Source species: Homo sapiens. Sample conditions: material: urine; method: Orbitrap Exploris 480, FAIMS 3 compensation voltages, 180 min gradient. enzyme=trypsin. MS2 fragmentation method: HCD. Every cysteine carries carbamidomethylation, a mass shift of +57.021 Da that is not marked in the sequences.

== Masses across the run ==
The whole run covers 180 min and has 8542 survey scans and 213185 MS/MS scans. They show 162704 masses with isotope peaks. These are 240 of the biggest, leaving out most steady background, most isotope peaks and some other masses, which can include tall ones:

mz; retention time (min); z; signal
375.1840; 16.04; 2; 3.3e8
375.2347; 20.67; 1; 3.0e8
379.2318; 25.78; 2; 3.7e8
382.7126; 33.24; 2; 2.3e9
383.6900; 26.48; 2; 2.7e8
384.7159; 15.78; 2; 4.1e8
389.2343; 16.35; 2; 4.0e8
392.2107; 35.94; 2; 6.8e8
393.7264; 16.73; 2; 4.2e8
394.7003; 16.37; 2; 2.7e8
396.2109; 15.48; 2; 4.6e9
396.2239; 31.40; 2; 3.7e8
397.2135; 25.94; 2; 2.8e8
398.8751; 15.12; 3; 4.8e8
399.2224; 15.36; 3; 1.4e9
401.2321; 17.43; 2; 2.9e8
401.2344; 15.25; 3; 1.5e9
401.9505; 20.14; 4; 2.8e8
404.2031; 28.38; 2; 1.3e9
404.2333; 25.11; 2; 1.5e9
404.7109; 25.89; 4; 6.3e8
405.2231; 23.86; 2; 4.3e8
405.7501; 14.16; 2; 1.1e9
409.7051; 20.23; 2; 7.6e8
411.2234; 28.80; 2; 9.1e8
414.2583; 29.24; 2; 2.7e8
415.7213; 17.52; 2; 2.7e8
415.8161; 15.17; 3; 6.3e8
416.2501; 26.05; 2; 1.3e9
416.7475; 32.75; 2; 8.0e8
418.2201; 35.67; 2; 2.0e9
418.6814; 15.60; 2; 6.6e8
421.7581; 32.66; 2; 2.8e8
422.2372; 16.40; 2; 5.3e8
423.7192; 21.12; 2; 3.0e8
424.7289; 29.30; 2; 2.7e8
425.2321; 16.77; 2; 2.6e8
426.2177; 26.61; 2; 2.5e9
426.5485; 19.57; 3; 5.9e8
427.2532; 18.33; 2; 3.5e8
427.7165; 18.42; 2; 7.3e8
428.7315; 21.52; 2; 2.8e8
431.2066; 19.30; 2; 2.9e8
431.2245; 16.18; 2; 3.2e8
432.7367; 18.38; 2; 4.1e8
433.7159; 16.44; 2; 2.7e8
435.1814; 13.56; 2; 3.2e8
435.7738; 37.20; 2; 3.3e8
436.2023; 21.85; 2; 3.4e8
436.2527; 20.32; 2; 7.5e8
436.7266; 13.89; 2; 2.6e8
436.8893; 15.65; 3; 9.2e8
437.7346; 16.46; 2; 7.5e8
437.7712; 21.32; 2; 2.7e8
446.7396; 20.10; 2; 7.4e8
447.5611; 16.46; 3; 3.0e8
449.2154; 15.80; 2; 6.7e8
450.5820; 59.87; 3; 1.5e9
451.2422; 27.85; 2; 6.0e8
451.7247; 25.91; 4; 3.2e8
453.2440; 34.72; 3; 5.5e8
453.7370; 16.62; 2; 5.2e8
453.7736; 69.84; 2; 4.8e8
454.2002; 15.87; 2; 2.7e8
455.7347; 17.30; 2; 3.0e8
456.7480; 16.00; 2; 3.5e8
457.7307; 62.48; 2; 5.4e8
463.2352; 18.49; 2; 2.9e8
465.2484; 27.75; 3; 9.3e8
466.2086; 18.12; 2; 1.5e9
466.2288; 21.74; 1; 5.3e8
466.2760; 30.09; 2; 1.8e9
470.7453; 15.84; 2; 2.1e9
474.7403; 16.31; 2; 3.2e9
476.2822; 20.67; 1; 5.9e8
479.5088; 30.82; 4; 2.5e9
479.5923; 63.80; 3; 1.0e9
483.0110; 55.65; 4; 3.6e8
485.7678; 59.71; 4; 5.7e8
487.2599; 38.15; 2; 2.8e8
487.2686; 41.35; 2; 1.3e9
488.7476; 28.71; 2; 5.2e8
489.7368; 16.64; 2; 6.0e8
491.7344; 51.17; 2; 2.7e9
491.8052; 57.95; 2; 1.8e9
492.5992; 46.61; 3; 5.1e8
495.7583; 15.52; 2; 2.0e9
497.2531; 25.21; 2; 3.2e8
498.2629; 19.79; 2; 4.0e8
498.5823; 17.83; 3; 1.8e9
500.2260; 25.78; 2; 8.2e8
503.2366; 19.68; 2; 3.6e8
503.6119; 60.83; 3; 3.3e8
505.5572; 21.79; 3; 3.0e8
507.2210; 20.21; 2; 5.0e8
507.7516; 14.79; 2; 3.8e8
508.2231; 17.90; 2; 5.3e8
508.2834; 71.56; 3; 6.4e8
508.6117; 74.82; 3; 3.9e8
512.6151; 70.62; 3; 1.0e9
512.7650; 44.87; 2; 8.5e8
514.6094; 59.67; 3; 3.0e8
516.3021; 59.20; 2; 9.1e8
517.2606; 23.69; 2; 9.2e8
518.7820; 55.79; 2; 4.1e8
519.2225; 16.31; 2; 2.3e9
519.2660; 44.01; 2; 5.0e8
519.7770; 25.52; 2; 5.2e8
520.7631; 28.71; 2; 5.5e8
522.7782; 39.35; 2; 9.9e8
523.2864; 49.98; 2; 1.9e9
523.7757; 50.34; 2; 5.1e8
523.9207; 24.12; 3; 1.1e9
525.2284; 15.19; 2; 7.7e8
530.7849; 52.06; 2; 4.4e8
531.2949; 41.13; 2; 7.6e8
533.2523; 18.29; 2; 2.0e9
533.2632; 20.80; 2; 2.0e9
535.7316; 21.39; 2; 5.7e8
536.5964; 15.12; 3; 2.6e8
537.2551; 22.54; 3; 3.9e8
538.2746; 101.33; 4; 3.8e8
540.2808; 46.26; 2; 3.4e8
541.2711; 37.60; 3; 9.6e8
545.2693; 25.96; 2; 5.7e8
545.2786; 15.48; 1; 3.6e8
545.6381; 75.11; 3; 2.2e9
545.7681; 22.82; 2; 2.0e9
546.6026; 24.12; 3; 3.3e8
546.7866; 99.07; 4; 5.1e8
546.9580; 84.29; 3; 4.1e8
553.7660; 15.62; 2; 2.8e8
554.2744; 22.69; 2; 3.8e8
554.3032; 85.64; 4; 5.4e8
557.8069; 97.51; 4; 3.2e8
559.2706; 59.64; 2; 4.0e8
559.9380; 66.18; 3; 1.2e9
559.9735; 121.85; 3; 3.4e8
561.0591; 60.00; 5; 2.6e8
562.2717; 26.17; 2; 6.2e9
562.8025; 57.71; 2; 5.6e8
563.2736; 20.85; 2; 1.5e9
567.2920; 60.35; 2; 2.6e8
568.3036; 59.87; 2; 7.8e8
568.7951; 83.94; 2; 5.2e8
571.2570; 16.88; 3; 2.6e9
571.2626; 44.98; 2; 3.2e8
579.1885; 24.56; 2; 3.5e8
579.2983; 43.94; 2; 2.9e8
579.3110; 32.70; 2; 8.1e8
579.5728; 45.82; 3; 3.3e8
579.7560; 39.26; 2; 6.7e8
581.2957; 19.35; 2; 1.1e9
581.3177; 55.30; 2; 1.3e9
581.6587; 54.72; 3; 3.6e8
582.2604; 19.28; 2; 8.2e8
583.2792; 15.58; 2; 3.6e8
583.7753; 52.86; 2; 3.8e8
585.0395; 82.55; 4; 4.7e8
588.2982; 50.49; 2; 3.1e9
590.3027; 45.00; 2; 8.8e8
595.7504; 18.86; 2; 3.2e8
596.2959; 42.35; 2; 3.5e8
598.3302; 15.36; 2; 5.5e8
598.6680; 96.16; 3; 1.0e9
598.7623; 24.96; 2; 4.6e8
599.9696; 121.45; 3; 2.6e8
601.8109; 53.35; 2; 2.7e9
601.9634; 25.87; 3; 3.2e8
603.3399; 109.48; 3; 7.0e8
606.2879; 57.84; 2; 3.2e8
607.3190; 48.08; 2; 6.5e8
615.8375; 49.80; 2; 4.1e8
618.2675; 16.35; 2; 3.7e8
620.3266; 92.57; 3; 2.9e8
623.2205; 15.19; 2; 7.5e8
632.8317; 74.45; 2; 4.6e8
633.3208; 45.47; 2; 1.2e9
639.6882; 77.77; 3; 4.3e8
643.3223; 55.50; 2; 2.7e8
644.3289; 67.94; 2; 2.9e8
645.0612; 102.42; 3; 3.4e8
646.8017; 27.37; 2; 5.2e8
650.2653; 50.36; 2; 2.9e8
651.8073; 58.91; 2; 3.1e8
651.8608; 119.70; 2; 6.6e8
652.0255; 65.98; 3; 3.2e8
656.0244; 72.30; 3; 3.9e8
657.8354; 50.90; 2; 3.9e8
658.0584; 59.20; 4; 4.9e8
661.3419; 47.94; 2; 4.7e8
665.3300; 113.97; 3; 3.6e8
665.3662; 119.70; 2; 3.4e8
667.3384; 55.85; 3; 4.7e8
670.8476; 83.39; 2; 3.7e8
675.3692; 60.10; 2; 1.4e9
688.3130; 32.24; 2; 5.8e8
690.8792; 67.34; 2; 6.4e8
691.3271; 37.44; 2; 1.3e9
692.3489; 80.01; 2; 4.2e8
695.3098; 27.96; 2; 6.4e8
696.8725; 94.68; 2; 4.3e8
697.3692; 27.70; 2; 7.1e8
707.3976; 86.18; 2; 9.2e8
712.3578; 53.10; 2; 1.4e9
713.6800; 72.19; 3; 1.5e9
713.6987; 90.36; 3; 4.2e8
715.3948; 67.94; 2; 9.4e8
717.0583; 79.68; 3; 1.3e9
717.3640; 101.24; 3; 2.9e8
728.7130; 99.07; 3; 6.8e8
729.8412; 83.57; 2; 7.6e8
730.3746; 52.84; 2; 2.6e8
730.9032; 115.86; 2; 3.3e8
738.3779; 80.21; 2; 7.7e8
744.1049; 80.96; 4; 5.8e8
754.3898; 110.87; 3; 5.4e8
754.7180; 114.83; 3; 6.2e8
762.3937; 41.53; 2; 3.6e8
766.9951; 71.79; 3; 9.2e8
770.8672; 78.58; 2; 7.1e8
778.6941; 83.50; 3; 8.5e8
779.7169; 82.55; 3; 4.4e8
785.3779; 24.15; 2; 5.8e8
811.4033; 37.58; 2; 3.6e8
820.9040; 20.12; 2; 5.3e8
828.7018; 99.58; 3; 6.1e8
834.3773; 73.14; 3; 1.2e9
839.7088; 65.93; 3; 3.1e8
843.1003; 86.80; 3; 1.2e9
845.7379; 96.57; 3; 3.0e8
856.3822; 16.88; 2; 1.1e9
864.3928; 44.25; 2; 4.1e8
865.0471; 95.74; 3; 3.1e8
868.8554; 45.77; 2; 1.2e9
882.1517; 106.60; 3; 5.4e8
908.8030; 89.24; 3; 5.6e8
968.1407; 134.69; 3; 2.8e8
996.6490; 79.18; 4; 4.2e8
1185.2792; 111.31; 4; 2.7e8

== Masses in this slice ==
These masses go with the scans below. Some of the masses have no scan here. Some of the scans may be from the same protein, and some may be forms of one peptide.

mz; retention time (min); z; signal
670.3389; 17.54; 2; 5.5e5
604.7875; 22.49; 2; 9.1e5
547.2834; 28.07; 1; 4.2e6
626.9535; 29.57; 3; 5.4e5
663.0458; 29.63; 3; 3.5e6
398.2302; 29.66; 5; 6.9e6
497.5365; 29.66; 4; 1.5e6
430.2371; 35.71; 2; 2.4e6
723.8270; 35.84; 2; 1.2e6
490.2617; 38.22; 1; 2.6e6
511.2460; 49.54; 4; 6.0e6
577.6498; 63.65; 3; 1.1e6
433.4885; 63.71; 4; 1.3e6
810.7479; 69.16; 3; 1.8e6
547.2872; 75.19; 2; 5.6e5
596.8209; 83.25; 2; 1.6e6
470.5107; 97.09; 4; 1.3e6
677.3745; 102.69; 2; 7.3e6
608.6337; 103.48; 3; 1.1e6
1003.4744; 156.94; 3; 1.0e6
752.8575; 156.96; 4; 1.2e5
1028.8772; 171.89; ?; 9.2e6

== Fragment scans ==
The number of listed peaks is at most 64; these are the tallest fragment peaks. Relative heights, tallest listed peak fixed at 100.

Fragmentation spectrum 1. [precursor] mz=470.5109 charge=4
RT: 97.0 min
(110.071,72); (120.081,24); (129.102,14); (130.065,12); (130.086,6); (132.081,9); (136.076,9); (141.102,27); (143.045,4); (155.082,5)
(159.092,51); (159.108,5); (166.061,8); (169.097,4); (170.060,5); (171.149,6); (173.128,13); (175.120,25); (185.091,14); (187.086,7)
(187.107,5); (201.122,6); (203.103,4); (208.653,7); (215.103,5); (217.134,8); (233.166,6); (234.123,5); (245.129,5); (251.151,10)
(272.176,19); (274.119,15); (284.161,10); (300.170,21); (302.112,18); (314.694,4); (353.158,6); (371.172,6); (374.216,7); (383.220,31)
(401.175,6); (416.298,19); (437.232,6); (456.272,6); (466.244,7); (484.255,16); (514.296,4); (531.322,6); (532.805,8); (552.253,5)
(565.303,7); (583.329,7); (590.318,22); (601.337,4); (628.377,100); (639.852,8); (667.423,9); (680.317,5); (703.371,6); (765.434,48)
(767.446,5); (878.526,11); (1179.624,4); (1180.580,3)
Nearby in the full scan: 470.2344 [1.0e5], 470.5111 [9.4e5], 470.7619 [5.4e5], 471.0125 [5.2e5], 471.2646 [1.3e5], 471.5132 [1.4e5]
First choice: IWTTVVDWIHPDLKR
Confidence: 99%
From: Complement factor I (CFI, P05156)
Fragment annotation:
y1: 175.120
y3: 416.298
y3 2+: 208.653
y4: 531.322
y5: 628.377
y5 2+: 314.694
y6: 765.434
y6 2+: 383.220
y7: 878.526
y8 2+: 532.805
y9: 1179.624
y9 2+: 590.318
y10 2+: 639.852
b2: 300.170
b5: 601.337
y4-NH3: 514.296
y6-H2O 2+: 374.216
b4-H2O: 484.255
b5-H2O: 583.329
a2: 272.176
internal-TV-CO: 173.128
internal-TT-H2O: 185.091
internal-VD-CO: 187.107
internal-TV: 201.122
internal-TT: 203.103
internal-VD: 215.103
internal-IH: 251.151
internal-DW-CO: 274.119
internal-DW: 302.112
internal-WIH: 437.232
internal-DWIH: 552.253
imm H: 110.071
imm W: 159.092

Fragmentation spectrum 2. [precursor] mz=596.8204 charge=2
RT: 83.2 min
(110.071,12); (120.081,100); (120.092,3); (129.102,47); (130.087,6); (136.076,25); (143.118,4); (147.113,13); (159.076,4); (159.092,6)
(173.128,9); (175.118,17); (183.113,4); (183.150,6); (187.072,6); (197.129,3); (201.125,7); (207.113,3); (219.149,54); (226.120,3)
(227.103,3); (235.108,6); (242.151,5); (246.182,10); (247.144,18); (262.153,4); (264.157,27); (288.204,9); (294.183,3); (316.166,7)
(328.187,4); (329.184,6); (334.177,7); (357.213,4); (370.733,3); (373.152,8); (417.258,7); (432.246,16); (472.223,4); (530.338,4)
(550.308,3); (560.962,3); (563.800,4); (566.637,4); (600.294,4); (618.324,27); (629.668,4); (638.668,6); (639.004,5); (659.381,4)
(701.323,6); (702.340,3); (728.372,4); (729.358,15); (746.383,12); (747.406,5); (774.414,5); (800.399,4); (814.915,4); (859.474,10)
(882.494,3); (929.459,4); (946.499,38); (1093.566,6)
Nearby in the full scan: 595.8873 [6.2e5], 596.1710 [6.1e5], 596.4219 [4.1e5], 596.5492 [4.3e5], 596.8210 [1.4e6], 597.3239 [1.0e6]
First choice: VFSLQWGEVK
Confidence: 99%
From: Complement factor I (CFI, P05156)
Fragment annotation:
y1: 147.113
y2: 246.182
y4: 432.246
y5: 618.324
y6: 746.383
y7: 859.474
y8: 946.499
y9: 1093.566
b2: 247.144
b3: 334.177
y1-H2O: 129.102
y1-NH3: 130.087
y3-H2O: 357.213
y6-H2O: 728.372
y6-NH3: 729.358
b3-H2O: 316.166
b8-H2O: 929.459
a2: 219.149
internal-GE-CO: 159.076
internal-SL-CO: 173.128
internal-SL-H2O: 183.113
internal-GE: 187.072
internal-SL: 201.125
internal-FS-CO: 207.113
internal-FS: 235.108
internal-LQ: 242.151
internal-SLQ: 329.184
internal-WGE: 373.152
internal-WGEV: 472.223
imm F: 120.081
imm W: 159.092

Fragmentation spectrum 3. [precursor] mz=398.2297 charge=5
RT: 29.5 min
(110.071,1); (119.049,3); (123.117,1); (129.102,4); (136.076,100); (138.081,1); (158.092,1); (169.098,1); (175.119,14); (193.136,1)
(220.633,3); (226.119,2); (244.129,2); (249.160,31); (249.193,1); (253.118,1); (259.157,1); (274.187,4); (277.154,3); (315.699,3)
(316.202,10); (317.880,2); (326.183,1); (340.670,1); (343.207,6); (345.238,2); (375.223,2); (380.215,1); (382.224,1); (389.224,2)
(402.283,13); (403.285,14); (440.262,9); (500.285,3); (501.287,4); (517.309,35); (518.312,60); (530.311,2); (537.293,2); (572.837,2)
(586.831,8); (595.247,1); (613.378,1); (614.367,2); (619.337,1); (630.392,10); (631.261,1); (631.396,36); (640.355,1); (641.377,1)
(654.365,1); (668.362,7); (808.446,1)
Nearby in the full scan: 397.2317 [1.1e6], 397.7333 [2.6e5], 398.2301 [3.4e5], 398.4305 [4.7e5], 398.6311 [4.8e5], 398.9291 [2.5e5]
First choice: SREVAKHPPAVYVLPPAR
Confidence: 90%
Fragment annotation:
y1: 175.119
y3: 343.207
y4: 440.262
y4 2+: 220.633
b7: 808.446
b10 2+: 537.293
b11 2+: 586.831
b12 2+: 668.362
y1-NH3: 158.092
y3-NH3: 326.183
b6-NH3: 654.365
imm H: 110.071
imm Y: 136.076

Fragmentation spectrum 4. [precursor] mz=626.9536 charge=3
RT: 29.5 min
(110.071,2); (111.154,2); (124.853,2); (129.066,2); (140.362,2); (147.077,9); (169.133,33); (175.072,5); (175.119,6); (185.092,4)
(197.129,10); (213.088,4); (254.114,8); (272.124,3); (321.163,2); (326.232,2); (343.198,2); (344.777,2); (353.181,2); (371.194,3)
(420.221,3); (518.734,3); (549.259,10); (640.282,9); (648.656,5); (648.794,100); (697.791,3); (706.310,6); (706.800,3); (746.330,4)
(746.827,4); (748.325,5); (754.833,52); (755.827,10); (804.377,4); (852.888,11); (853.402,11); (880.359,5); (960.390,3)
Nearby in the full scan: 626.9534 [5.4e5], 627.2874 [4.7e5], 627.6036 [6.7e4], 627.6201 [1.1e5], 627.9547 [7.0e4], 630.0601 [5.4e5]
First choice: SSPVPDPYRSEDESSAR
Confidence: 99%
From: Heparan-sulfate 6-O-sulfotransferase 2 (HS6ST2, Q96MM7)
Fragment annotation:
y1: 175.119
y4: 420.221
y5: 549.259
y8: 880.359
y9 2+: 518.734
y11 2+: 648.794
y12 2+: 706.310
y13 2+: 754.833
y14 2+: 804.377
y15 2+: 852.888
b2: 175.072
b3: 272.124
b4: 371.194
y11-NH3 2+: 640.282
y12-NH3 2+: 697.791
y13-NH3 2+: 746.330
b3-H2O: 254.114
b4-H2O: 353.181
a2: 147.077
a4: 343.198
internal-PV-CO: 169.133
internal-SP: 185.092
internal-PV: 197.129
internal-PD: 213.088
internal-PYRSED: 748.325
y13-NH3 2+ 13C: 746.827

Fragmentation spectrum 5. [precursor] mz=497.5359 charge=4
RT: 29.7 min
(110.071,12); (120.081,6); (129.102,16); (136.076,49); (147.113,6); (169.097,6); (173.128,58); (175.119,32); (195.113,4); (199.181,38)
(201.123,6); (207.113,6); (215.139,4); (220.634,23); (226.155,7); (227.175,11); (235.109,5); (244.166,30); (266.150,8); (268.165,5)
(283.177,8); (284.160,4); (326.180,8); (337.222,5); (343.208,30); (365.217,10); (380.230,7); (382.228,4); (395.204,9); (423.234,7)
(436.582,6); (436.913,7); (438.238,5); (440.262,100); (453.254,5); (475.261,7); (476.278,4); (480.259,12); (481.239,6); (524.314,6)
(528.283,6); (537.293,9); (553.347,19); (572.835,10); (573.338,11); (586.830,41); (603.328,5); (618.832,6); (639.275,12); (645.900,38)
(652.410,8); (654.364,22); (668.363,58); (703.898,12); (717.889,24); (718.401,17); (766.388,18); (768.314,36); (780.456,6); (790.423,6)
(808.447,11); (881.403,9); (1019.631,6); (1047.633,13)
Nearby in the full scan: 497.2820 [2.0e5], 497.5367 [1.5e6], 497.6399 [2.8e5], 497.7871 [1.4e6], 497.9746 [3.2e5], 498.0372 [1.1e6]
Same neutral mass as scan 3, in a different charge state and at about the same time. Recurring here: scan 3's b7, b10 2+, b11 2+, b12 2+, y1, y3, y4 and y4 2+.
First choice: SREVAKHPPAVYVLPPAR
Confidence: 99%
Fragment annotation:
y1: 175.119
y3: 343.208
y4: 440.262
y4 2+: 220.634
y5: 553.347
y6: 652.410
b7: 808.447
b8 2+: 453.254
b10 2+: 537.293
b11 2+: 586.830
b12 2+: 668.363
b13 2+: 717.889
y3-NH3: 326.180
y4-NH3: 423.234
b6-NH3: 654.364
b7-H2O: 790.423
b10-H2O 2+: 528.283
internal-PA: 169.097
internal-PP: 195.113
internal-PPA: 266.150
internal-PAV: 268.165
internal-PPAV: 365.217
imm H: 110.071
imm Y: 136.076

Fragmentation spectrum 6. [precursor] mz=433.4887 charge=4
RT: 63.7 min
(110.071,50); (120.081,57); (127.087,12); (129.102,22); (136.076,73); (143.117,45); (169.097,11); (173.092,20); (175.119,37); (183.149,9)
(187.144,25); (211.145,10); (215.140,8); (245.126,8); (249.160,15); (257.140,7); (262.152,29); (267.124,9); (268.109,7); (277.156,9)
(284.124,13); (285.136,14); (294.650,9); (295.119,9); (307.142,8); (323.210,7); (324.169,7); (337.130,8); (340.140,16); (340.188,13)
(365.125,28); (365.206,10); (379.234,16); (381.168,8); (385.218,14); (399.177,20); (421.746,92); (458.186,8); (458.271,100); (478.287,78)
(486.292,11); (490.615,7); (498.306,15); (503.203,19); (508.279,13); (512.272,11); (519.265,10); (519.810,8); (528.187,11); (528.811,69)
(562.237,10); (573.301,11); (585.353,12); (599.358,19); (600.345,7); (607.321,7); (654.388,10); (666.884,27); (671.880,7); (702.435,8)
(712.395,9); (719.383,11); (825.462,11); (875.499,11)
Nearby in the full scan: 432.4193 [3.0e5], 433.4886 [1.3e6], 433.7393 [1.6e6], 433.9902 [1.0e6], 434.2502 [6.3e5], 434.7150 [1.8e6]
First choice: NFHYITILRDPVSR
Confidence: 99%
From: Heparan-sulfate 6-O-sulfotransferase 2 (HS6ST2, Q96MM7)
Fragment annotation:
y1: 175.119
y2: 262.152
y4: 458.271
y5: 573.301
y6 2+: 365.206
y7 2+: 421.746
y8 2+: 478.287
y9 2+: 528.811
y10 2+: 585.353
y11 2+: 666.884
y12 3+: 490.615
b3: 399.177
b4: 562.237
y2-NH3: 245.126
y7-NH3: 825.462
y9-H2O 2+: 519.810
b3-H2O: 381.168
internal-IT-CO: 187.144
internal-IT: 215.140
internal-YI-CO: 249.160
internal-FH-CO: 257.140
internal-YI: 277.156
internal-FH: 285.136
internal-LRD: 385.218
internal-ILRD: 498.306
imm H: 110.071
imm F: 120.081
imm Y: 136.076

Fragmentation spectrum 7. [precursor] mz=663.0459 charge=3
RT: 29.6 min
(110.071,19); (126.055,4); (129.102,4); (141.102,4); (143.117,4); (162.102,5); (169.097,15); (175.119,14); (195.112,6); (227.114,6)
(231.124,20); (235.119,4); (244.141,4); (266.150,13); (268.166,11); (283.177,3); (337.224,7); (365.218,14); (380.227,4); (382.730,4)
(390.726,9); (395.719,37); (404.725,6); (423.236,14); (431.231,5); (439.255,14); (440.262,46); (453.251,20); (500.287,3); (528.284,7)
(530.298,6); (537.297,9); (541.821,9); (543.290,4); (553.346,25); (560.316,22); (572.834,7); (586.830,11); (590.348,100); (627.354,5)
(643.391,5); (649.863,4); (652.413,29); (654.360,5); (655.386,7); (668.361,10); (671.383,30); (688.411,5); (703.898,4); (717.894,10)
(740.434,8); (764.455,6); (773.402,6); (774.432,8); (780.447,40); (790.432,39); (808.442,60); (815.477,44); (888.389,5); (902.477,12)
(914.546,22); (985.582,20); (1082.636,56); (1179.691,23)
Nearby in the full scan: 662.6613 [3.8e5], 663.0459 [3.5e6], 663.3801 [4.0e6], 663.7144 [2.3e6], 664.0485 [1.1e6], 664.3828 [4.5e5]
The same neutral mass as scan 5, at another charge and at about the same time. Recurring here: that scan's b10 2+, b11 2+, b12 2+, b13 2+, y1, y4, y5 and y6.
First choice: SREVAKHPPAVYVLPPAR
Confidence: 99%
Fragment annotation:
y1: 175.119
y4: 440.262
y5: 553.346
y6: 652.413
y7: 815.477
y8: 914.546
y9: 985.582
y10: 1082.636
y10 2+: 541.821
y11: 1179.691
y11 2+: 590.348
b2: 244.141
b5: 543.290
b6: 671.383
b7: 808.442
b7 2+: 404.725
b8 2+: 453.251
b10 2+: 537.297
b11 2+: 586.830
b12 2+: 668.361
b13 2+: 717.894
b14 2+: 774.432
y4-NH3: 423.236
b2-NH3: 227.114
b6-NH3: 654.360
b7-H2O: 790.432
b7-H2O 2+: 395.719
a6: 643.391
a7: 780.447
internal-PA-CO: 141.102
internal-PA: 169.097
internal-PP: 195.112
internal-HP: 235.119
internal-PPA: 266.150
internal-PAV: 268.166
internal-PPAV: 365.218
internal-PAVY: 431.231
internal-PPAVY: 528.284
internal-PAVYV: 530.298
internal-PPAVYV: 627.354
imm H: 110.071

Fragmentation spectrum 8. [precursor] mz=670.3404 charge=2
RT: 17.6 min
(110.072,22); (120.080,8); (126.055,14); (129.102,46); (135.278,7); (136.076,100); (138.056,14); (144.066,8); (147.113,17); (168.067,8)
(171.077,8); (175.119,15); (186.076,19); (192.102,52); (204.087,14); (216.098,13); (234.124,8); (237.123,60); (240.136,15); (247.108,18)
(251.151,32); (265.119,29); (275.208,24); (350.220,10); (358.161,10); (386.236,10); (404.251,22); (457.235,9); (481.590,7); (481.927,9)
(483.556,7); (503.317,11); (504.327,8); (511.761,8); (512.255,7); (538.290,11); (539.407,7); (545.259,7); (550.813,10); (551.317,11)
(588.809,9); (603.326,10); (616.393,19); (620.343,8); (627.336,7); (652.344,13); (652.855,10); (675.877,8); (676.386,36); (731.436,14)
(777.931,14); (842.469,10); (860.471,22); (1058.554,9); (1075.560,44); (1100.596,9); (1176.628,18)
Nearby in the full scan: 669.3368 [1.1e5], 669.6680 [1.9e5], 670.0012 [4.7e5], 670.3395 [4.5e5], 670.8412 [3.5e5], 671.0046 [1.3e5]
First choice: YTSQEDLVEKK
Confidence: 99%
From: Complement factor I (CFI, P05156)
Fragment annotation:
y1: 147.113
y2: 275.208
y3: 404.251
y4: 503.317
y5: 616.393
y6: 731.436
y7: 860.471
y9: 1075.560
y9 2+: 538.290
y10: 1176.628
y10 2+: 588.809
b2: 265.119
y1-H2O: 129.102
y3-H2O: 386.236
y7-H2O: 842.469
y9-NH3: 1058.554
b2-H2O: 247.108
a2: 237.123
internal-SQ: 216.098
internal-EDL: 358.161
imm Y: 136.076

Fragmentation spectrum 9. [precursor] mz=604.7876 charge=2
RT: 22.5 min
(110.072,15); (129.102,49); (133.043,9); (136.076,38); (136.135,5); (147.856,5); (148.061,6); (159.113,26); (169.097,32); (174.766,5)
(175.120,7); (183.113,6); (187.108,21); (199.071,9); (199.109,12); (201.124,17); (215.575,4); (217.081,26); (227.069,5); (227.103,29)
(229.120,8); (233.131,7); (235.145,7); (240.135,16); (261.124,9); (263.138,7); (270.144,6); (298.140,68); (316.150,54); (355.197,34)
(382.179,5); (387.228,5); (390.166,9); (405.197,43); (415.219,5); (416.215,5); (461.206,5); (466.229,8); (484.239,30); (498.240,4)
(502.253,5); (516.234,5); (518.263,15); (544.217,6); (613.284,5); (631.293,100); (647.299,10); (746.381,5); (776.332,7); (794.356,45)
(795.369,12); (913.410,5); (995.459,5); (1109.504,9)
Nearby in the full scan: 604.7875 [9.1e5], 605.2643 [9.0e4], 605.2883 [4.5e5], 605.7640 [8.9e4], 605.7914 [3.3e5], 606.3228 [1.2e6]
First choice: VSEVYPEKEE
Confidence: 99%
From: Solute carrier family 2, facilitated glucose transporter member 5 (SLC2A5, P22732)
Fragment annotation:
y1: 148.061
y3: 405.197
y5: 631.293
y6: 794.356
y9: 1109.504
b2: 187.108
b3: 316.150
b4: 415.219
y4-H2O: 516.234
y5-H2O: 613.284
b2-H2O: 169.097
b3-H2O: 298.140
a2: 159.113
internal-SE-H2O: 199.071
internal-PE-CO: 199.109
internal-EV-CO: 201.124
internal-SE: 217.081
internal-PE: 227.103
internal-EV: 229.120
internal-YP-CO: 233.131
internal-VY-CO: 235.145
internal-YP: 261.124
internal-VY: 263.138
internal-PEK: 355.197
internal-YPE: 390.166
internal-PEKE: 484.239
internal-YPEK: 518.263
imm Y: 136.076

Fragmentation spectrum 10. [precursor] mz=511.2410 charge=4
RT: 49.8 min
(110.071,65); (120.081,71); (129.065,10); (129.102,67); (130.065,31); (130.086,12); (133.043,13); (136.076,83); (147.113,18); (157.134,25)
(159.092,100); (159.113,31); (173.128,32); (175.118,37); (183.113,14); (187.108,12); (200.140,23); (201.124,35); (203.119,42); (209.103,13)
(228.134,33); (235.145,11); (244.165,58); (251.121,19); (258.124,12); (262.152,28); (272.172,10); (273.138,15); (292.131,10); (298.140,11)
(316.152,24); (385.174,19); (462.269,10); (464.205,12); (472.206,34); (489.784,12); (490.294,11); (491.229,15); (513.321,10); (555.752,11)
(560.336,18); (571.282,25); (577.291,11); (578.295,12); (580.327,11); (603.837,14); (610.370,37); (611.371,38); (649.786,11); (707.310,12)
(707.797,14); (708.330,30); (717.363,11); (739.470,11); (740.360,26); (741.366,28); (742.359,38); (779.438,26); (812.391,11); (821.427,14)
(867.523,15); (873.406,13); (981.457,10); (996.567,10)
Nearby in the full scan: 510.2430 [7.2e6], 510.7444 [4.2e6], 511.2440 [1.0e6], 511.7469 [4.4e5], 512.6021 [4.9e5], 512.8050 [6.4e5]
First choice: LSDLSIN(+0.98)STECLHVHCR
Confidence: 90%
From: Complement factor I (CFI, P05156)
Fragment annotation:
y1: 175.118
y3: 472.206
y4: 571.282
y5: 708.330
y6: 821.427
y7: 981.457
y7 2+: 491.229
y8 2+: 555.752
y10 2+: 649.786
y11 2+: 707.310
b2: 201.124
b3: 316.152
b2-H2O: 183.113
b3-H2O: 298.140
a2: 173.128
imm H: 110.071
imm C(cam): 133.043

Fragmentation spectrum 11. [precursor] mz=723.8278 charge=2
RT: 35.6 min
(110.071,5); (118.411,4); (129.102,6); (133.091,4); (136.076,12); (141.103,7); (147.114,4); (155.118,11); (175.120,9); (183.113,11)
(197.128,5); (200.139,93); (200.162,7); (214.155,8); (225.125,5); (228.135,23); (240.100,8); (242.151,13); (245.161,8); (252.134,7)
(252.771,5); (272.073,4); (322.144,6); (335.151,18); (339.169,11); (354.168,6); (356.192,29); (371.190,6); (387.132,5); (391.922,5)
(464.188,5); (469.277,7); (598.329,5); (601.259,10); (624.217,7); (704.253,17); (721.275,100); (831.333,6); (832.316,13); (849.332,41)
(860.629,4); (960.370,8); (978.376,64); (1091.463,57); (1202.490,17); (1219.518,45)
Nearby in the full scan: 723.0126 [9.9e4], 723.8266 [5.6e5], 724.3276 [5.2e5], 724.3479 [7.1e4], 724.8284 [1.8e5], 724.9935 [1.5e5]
First choice: NIQLEQPCECR
Confidence: 99%
From: Heparan-sulfate 6-O-sulfotransferase 2 (HS6ST2, Q96MM7)
Fragment annotation:
y1: 175.120
y2: 335.151
y3: 464.188
y4: 624.217
y5: 721.275
y6: 849.332
y7: 978.376
y8: 1091.463
y9: 1219.518
b2: 228.135
b3: 356.192
b4: 469.277
b5: 598.329
y5-NH3: 704.253
y6-H2O: 831.333
y6-NH3: 832.316
y7-H2O: 960.370
y9-NH3: 1202.490
y9-H2O 2+: 601.259
b3-NH3: 339.169
a2: 200.139
internal-IQ-CO: 214.155
internal-IQ: 242.151
internal-QLE: 371.190
internal-PCE: 387.132

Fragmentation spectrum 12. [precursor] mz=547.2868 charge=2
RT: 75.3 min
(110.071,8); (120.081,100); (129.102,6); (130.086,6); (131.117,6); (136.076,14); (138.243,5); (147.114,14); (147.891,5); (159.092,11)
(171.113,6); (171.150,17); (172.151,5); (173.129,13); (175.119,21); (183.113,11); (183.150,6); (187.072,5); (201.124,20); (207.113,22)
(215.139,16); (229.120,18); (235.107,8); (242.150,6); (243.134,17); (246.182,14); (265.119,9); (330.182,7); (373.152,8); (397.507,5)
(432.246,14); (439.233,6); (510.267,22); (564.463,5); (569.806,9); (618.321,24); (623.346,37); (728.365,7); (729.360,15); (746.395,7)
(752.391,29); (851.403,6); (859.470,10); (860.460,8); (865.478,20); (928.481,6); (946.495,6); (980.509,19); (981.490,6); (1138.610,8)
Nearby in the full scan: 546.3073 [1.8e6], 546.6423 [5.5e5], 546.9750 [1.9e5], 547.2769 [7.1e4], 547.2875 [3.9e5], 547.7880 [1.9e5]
Against scan 2, the neutral mass is about 99.07 Da lighter. Recurring here: that scan's y1, y2, y4, y5, y6, y7 and y8. Shifted by that mass: scan 2's b3 to 235.107 (b2 here).
First choice: FSLQWGEVK
Confidence: 99%
From: Complement factor I (CFI, P05156)
Fragment annotation:
y1: 147.114
y2: 246.182
y4: 432.246
y5: 618.321
y6: 746.395
y7: 859.470
y8: 946.495
b2: 235.107
y1-H2O: 129.102
y1-NH3: 130.086
y6-H2O: 728.365
y6-NH3: 729.360
y8-H2O: 928.481
b3-H2O: 330.182
a2: 207.113
internal-SL-CO: 173.129
internal-SL-H2O: 183.113
internal-GE: 187.072
internal-SL: 201.124
internal-EV: 229.120
internal-LQ: 242.150
internal-WGE: 373.152
imm F: 120.081
imm W: 159.092

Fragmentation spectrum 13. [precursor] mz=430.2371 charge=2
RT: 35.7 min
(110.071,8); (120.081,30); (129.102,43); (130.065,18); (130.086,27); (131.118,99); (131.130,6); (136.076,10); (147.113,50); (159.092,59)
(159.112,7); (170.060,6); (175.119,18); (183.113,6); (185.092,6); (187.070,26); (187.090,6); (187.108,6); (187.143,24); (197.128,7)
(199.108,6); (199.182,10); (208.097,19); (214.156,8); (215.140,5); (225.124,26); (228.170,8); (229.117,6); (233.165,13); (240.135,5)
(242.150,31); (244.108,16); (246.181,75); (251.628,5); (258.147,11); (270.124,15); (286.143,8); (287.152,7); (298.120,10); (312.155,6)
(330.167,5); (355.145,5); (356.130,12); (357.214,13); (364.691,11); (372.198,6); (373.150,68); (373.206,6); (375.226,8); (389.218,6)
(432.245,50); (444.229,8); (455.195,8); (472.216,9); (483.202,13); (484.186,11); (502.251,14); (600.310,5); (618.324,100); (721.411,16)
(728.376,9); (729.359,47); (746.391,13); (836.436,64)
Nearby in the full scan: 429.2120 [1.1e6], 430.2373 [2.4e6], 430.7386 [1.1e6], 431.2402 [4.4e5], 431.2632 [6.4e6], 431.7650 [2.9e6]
Against scan 12, the neutral mass is about 234.10 Da lighter. Recurring here: that scan's y1, y2, y4, y5 and y6.
First choice: LQWGEVK
Confidence: 99%
From: Complement factor I (CFI, P05156)
Fragment annotation:
y1: 147.113
y2: 246.181
y3: 375.226
y4: 432.245
y5: 618.324
y6: 746.391
b2: 242.150
y1-H2O: 129.102
y1-NH3: 130.086
y2-H2O: 228.170
y3-H2O: 357.214
y5-H2O: 600.310
y6-H2O: 728.376
y6-NH3: 729.359
y6-H2O 2+: 364.691
b2-NH3: 225.124
a2: 214.156
internal-GE: 187.070
internal-EV: 229.117
internal-WG: 244.108
internal-WGE: 373.150
internal-WGEV: 472.216
imm W: 159.092

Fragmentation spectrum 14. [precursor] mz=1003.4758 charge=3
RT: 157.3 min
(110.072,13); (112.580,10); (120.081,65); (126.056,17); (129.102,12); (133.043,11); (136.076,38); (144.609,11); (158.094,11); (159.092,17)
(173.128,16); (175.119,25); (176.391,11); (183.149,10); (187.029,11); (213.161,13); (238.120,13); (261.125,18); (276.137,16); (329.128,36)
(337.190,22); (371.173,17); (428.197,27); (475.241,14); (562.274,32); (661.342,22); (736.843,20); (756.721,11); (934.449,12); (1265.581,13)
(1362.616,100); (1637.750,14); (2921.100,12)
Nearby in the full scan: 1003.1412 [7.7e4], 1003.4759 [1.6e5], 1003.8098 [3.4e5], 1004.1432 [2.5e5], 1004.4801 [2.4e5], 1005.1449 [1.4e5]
First choice: SIPACVPWSPYLFQPN(+0.98)DTCIVSGWGR
Confidence: 85%
Other contenders: other, probability 15%
From: Complement factor I (CFI, P05156)
Fragment annotation:
y1: 175.119
y4: 475.241
y4 2+: 238.120
y5: 562.274
y6: 661.342
y8: 934.449
y11: 1265.581
y12: 1362.616
y14: 1637.750
y1-NH3: 158.094
y13-H2O 2+: 736.843
a2: 173.128
internal-IV: 213.161
internal-PY: 261.125
internal-FQ: 276.137
internal-PAC: 329.128
internal-PWS: 371.173
internal-PACV: 428.197
imm F: 120.081
imm C(cam): 133.043
imm Y: 136.076
imm W: 159.092

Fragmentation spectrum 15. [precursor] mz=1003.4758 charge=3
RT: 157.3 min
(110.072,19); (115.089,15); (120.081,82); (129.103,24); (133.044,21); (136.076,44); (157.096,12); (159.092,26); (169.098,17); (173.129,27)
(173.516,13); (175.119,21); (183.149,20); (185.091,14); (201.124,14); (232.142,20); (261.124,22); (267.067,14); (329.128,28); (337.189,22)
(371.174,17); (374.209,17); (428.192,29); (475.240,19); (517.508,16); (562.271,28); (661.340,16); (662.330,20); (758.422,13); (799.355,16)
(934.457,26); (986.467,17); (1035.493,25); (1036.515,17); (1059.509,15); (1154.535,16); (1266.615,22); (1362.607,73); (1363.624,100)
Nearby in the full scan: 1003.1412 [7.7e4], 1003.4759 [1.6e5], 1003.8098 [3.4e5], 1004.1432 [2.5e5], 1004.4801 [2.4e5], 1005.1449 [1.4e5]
Same precursor as scan 14 and at about the same time. Recurring here: that scan's y1, y4, y5, y6, y8 and y12.
First choice: SIPACVPWSPYLFQPN(+0.98)DTCIVSGWGR
Confidence: 90%
From: Complement factor I (CFI, P05156)
Fragment annotation:
y1: 175.119
y2: 232.142
y4: 475.240
y5: 562.271
y6: 661.340
y8: 934.457
y9: 1035.493
y12: 1362.607
b2: 201.124
a2: 173.129
internal-SP-CO: 157.096
internal-PA: 169.098
internal-SP: 185.091
internal-PY: 261.124
internal-PAC: 329.128
internal-PWS: 371.174
internal-PYL: 374.209
internal-PACV: 428.192
imm F: 120.081
imm C(cam): 133.044
imm Y: 136.076
imm W: 159.092

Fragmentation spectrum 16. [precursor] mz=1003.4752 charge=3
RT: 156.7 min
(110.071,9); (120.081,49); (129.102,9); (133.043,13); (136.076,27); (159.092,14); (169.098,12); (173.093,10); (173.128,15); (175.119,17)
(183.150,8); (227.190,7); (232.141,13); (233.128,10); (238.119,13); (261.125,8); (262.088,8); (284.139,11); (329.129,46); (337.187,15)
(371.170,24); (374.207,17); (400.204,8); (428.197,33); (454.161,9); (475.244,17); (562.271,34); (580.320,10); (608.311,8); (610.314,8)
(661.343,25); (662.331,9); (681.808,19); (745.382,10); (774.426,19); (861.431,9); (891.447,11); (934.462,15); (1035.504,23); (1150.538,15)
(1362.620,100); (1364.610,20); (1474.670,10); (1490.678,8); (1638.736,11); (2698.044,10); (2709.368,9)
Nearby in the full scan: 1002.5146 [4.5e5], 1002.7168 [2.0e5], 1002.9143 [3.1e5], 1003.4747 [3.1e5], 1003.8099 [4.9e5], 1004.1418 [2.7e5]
Same precursor as scan 14. Shared peaks include scan 14's y1, y4, y5, y6, y8 and y12.
First choice: SIPACVPWSPYLFQPN(+0.98)DTCIVSGWGR
Confidence: 90%
From: Complement factor I (CFI, P05156)
Fragment annotation:
y1: 175.119
y2: 232.141
y4: 475.244
y5: 562.271
y6: 661.343
y7: 774.426
y8: 934.462
y9: 1035.504
y10: 1150.538
y12: 1362.620
y12 2+: 681.808
y13: 1490.678
a2: 173.128
internal-PA: 169.098
internal-PY-CO: 233.128
internal-PY: 261.125
internal-TC: 262.088
internal-PW: 284.139
internal-PAC: 329.129
internal-PWS: 371.170
internal-PYL: 374.207
internal-PACV: 428.197
imm F: 120.081
imm C(cam): 133.043
imm Y: 136.076
imm W: 159.092

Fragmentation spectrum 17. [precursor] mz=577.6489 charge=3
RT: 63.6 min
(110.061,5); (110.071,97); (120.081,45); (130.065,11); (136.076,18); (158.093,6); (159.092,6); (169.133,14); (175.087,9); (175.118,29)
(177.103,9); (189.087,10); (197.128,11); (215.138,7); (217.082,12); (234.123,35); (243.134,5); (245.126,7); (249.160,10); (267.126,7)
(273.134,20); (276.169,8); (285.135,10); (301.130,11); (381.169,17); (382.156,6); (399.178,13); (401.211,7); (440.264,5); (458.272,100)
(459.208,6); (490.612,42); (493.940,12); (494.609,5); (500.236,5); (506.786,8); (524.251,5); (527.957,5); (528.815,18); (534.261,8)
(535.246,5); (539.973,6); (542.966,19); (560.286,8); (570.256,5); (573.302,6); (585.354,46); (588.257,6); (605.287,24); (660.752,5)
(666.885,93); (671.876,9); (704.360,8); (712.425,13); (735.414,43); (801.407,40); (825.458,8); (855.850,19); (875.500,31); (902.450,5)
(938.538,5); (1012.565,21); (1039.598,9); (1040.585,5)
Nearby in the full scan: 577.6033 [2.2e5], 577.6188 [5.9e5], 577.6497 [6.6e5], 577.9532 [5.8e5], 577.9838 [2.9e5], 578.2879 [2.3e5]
Same neutral mass as scan 6, at another charge and at about the same time. Recurring here: that scan's b3, y1, y4, y5, y9 2+, y10 2+, y11 2+ and y12 3+.
First choice: NFHYITILRDPVSR
Confidence: 99%
From: Heparan-sulfate 6-O-sulfotransferase 2 (HS6ST2, Q96MM7)
Fragment annotation:
y1: 175.118
y4: 458.272
y5: 573.302
y9 2+: 528.815
y10 2+: 585.354
y11 2+: 666.885
y12 2+: 735.414
y12 3+: 490.612
b3: 399.178
y1-NH3: 158.093
y2-NH3: 245.126
y4-H2O: 440.264
y7-NH3: 825.458
y8-NH3: 938.538
y9-NH3: 1039.598
b3-H2O: 381.169
a2: 234.123
internal-PV-CO: 169.133
internal-PV: 197.128
internal-IT: 215.138
internal-HY-CO: 273.134
internal-FH: 285.135
internal-HY: 301.130
imm H: 110.071
imm F: 120.081
imm Y: 136.076
Likely co-fragmented peptide: SELEEQLTPVAEETR [z=3] - b2 217.082, y2 276.169, b4 459.208, y5 605.287, y6 704.360, y7 801.407

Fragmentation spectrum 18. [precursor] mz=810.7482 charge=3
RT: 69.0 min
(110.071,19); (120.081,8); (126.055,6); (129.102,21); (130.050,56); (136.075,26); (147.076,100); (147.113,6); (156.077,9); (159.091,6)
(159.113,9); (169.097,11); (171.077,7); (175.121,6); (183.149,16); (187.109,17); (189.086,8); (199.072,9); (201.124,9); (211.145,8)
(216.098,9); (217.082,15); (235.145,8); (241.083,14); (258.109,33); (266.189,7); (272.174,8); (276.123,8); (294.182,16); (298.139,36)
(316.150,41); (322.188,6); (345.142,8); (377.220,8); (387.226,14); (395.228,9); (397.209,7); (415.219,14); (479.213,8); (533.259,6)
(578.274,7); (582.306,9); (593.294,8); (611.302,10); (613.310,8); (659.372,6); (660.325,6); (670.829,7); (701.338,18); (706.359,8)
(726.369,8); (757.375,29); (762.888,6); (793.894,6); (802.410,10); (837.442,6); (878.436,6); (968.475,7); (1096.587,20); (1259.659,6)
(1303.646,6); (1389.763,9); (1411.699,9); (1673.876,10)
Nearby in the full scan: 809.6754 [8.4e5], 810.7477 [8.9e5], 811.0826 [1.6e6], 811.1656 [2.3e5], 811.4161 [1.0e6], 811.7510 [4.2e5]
Against scan 9, the neutral mass is about 1221.66 Da heavier. Shared peaks include scan 9's b2, b3 and b4.
First choice: VSEVYPEKEELKELPPVTSEQ
Confidence: 90%
From: Solute carrier family 2, facilitated glucose transporter member 5 (SLC2A5, P22732)
Fragment annotation:
y1: 147.076
y2: 276.123
y6: 660.325
y7: 757.375
b2: 187.109
b3: 316.150
b4: 415.219
b5: 578.274
b11: 1303.646
b14: 1673.876
b14 2+: 837.442
y1-NH3: 130.050
y2-H2O: 258.109
y3-H2O: 345.142
b2-H2O: 169.097
b3-H2O: 298.139
b4-H2O: 397.209
a2: 159.113
a4: 387.226
internal-TS-H2O: 171.077
internal-LP-CO: 183.149
internal-TS: 189.086
internal-SE-H2O: 199.072
internal-VT: 201.124
internal-LP: 211.145
internal-SE: 217.082
internal-PPV: 294.182
internal-PPVT: 395.228
internal-SEVY: 479.213
internal-PPVTSE: 611.302
internal-PEKEEL: 726.369
imm Y: 136.075

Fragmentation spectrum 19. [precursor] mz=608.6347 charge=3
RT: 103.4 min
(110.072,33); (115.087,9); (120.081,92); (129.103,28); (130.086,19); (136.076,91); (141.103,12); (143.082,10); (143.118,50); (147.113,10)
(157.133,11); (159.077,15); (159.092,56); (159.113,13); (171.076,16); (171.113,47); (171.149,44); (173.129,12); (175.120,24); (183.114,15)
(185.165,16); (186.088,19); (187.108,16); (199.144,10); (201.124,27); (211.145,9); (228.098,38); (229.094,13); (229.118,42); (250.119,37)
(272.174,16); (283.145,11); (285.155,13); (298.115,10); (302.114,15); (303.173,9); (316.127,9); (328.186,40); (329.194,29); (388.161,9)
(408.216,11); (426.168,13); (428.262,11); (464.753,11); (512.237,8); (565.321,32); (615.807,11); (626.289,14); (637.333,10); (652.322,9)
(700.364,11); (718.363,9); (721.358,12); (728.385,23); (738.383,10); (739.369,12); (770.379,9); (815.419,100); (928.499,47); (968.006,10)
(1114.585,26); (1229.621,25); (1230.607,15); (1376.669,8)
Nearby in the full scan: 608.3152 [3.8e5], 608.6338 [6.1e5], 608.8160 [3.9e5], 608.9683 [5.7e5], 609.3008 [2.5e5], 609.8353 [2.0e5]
First choice: VANYFDWISYHVGRP
Confidence: 99%
From: Complement factor I (CFI, P05156)
Fragment annotation:
y2: 272.174
y3: 329.194
y4: 428.262
y5: 565.321
y6: 728.385
y7: 815.419
y7 2+: 408.216
y8: 928.499
y8 2+: 464.753
y9: 1114.585
y10: 1229.621
y11: 1376.669
y12 2+: 770.379
b2: 171.113
b3: 285.155
a2: 143.118
internal-IS-CO: 173.129
internal-IS-H2O: 183.114
internal-AN: 186.088
internal-IS: 201.124
internal-DW: 302.114
internal-SYH: 388.161
internal-YFD: 426.168
imm H: 110.072
imm F: 120.081
imm Y: 136.076
imm W: 159.092

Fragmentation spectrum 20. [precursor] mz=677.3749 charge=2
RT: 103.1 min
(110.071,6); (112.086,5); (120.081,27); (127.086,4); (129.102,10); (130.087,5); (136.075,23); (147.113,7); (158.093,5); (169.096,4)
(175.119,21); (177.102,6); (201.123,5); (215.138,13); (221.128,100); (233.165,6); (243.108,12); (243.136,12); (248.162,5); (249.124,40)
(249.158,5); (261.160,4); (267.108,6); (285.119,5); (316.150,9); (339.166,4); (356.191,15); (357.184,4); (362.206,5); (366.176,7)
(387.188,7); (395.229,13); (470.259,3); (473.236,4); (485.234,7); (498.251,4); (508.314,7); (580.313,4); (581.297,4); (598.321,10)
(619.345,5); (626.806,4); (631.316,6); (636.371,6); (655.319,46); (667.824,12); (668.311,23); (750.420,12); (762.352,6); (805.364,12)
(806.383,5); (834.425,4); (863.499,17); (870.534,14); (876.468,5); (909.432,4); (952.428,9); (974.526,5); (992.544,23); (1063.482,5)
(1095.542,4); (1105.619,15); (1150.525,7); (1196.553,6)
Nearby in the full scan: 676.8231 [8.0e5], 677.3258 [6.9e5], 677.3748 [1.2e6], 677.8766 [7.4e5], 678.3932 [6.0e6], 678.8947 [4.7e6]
First choice: TFIEINQIFTK
Confidence: 99%
From: Solute carrier family 2, facilitated glucose transporter member 5 (SLC2A5, P22732)
Fragment annotation:
y1: 147.113
y2: 248.162
y3: 395.229
y4: 508.314
y5: 636.371
y6: 750.420
y7: 863.499
y8: 992.544
y9: 1105.619
b2: 249.124
b3: 362.206
y1-H2O: 129.102
y1-NH3: 130.087
y5-NH3: 619.345
y8-H2O: 974.526
b4-H2O: 473.236
a2: 221.128
internal-IE-CO: 215.138
internal-FI-CO: 233.165
internal-NQ: 243.108
internal-IE: 243.136
internal-FI: 261.160
internal-INQ: 356.191
internal-IEIN: 470.259
internal-EINQ: 485.234
imm F: 120.081

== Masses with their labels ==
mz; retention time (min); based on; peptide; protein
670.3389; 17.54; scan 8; YTSQEDLVEKK; CFI
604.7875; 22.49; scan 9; VSEVYPEKEE; SLC2A5
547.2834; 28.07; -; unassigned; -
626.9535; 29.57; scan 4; SSPVPDPYRSEDESSAR; HS6ST2
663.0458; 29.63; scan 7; SREVAKHPPAVYVLPPAR; -
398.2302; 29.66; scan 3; SREVAKHPPAVYVLPPAR; -
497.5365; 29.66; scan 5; SREVAKHPPAVYVLPPAR; -
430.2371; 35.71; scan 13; LQWGEVK; CFI
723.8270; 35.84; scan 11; NIQLEQPCECR; HS6ST2
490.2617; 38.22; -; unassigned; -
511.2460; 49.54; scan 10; LSDLSIN(+0.98)STECLHVHCR; CFI
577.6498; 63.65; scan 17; NFHYITILRDPVSR; HS6ST2
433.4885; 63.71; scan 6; NFHYITILRDPVSR; HS6ST2
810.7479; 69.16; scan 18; VSEVYPEKEELKELPPVTSEQ; SLC2A5
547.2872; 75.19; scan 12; FSLQWGEVK; CFI
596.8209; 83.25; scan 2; VFSLQWGEVK; CFI
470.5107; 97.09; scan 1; IWTTVVDWIHPDLKR; CFI
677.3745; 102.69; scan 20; TFIEINQIFTK; SLC2A5
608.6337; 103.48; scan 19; VANYFDWISYHVGRP; CFI
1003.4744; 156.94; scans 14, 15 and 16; SIPACVPWSPYLFQPN(+0.98)DTCIVSGWGR; CFI
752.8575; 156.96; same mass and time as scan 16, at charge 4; SIPACVPWSPYLFQPN(+0.98)DTCIVSGWGR; CFI
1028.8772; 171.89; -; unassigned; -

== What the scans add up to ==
- Scans 1, 2, 8, 10, 12, 13, 14, 15, 16 and 19: 8 peptides of Complement factor I (CFI, P05156). These scans cover residues 22-32, 171-187, 392-406, 449-474, 481-490 and 562-576 of its 583 residues.
- Scans 4, 6, 11 and 17: 3 peptides of Heparan-sulfate 6-O-sulfotransferase 2 (HS6ST2, Q96MM7). These scans cover residues 187-203, 249-259 and 317-330 of its 605 residues.
- Scans 9, 18 and 20: 3 peptides of Solute carrier family 2, facilitated glucose transporter member 5 (SLC2A5, P22732). These scans cover residues 467-477 and 481-501 of its 501 residues.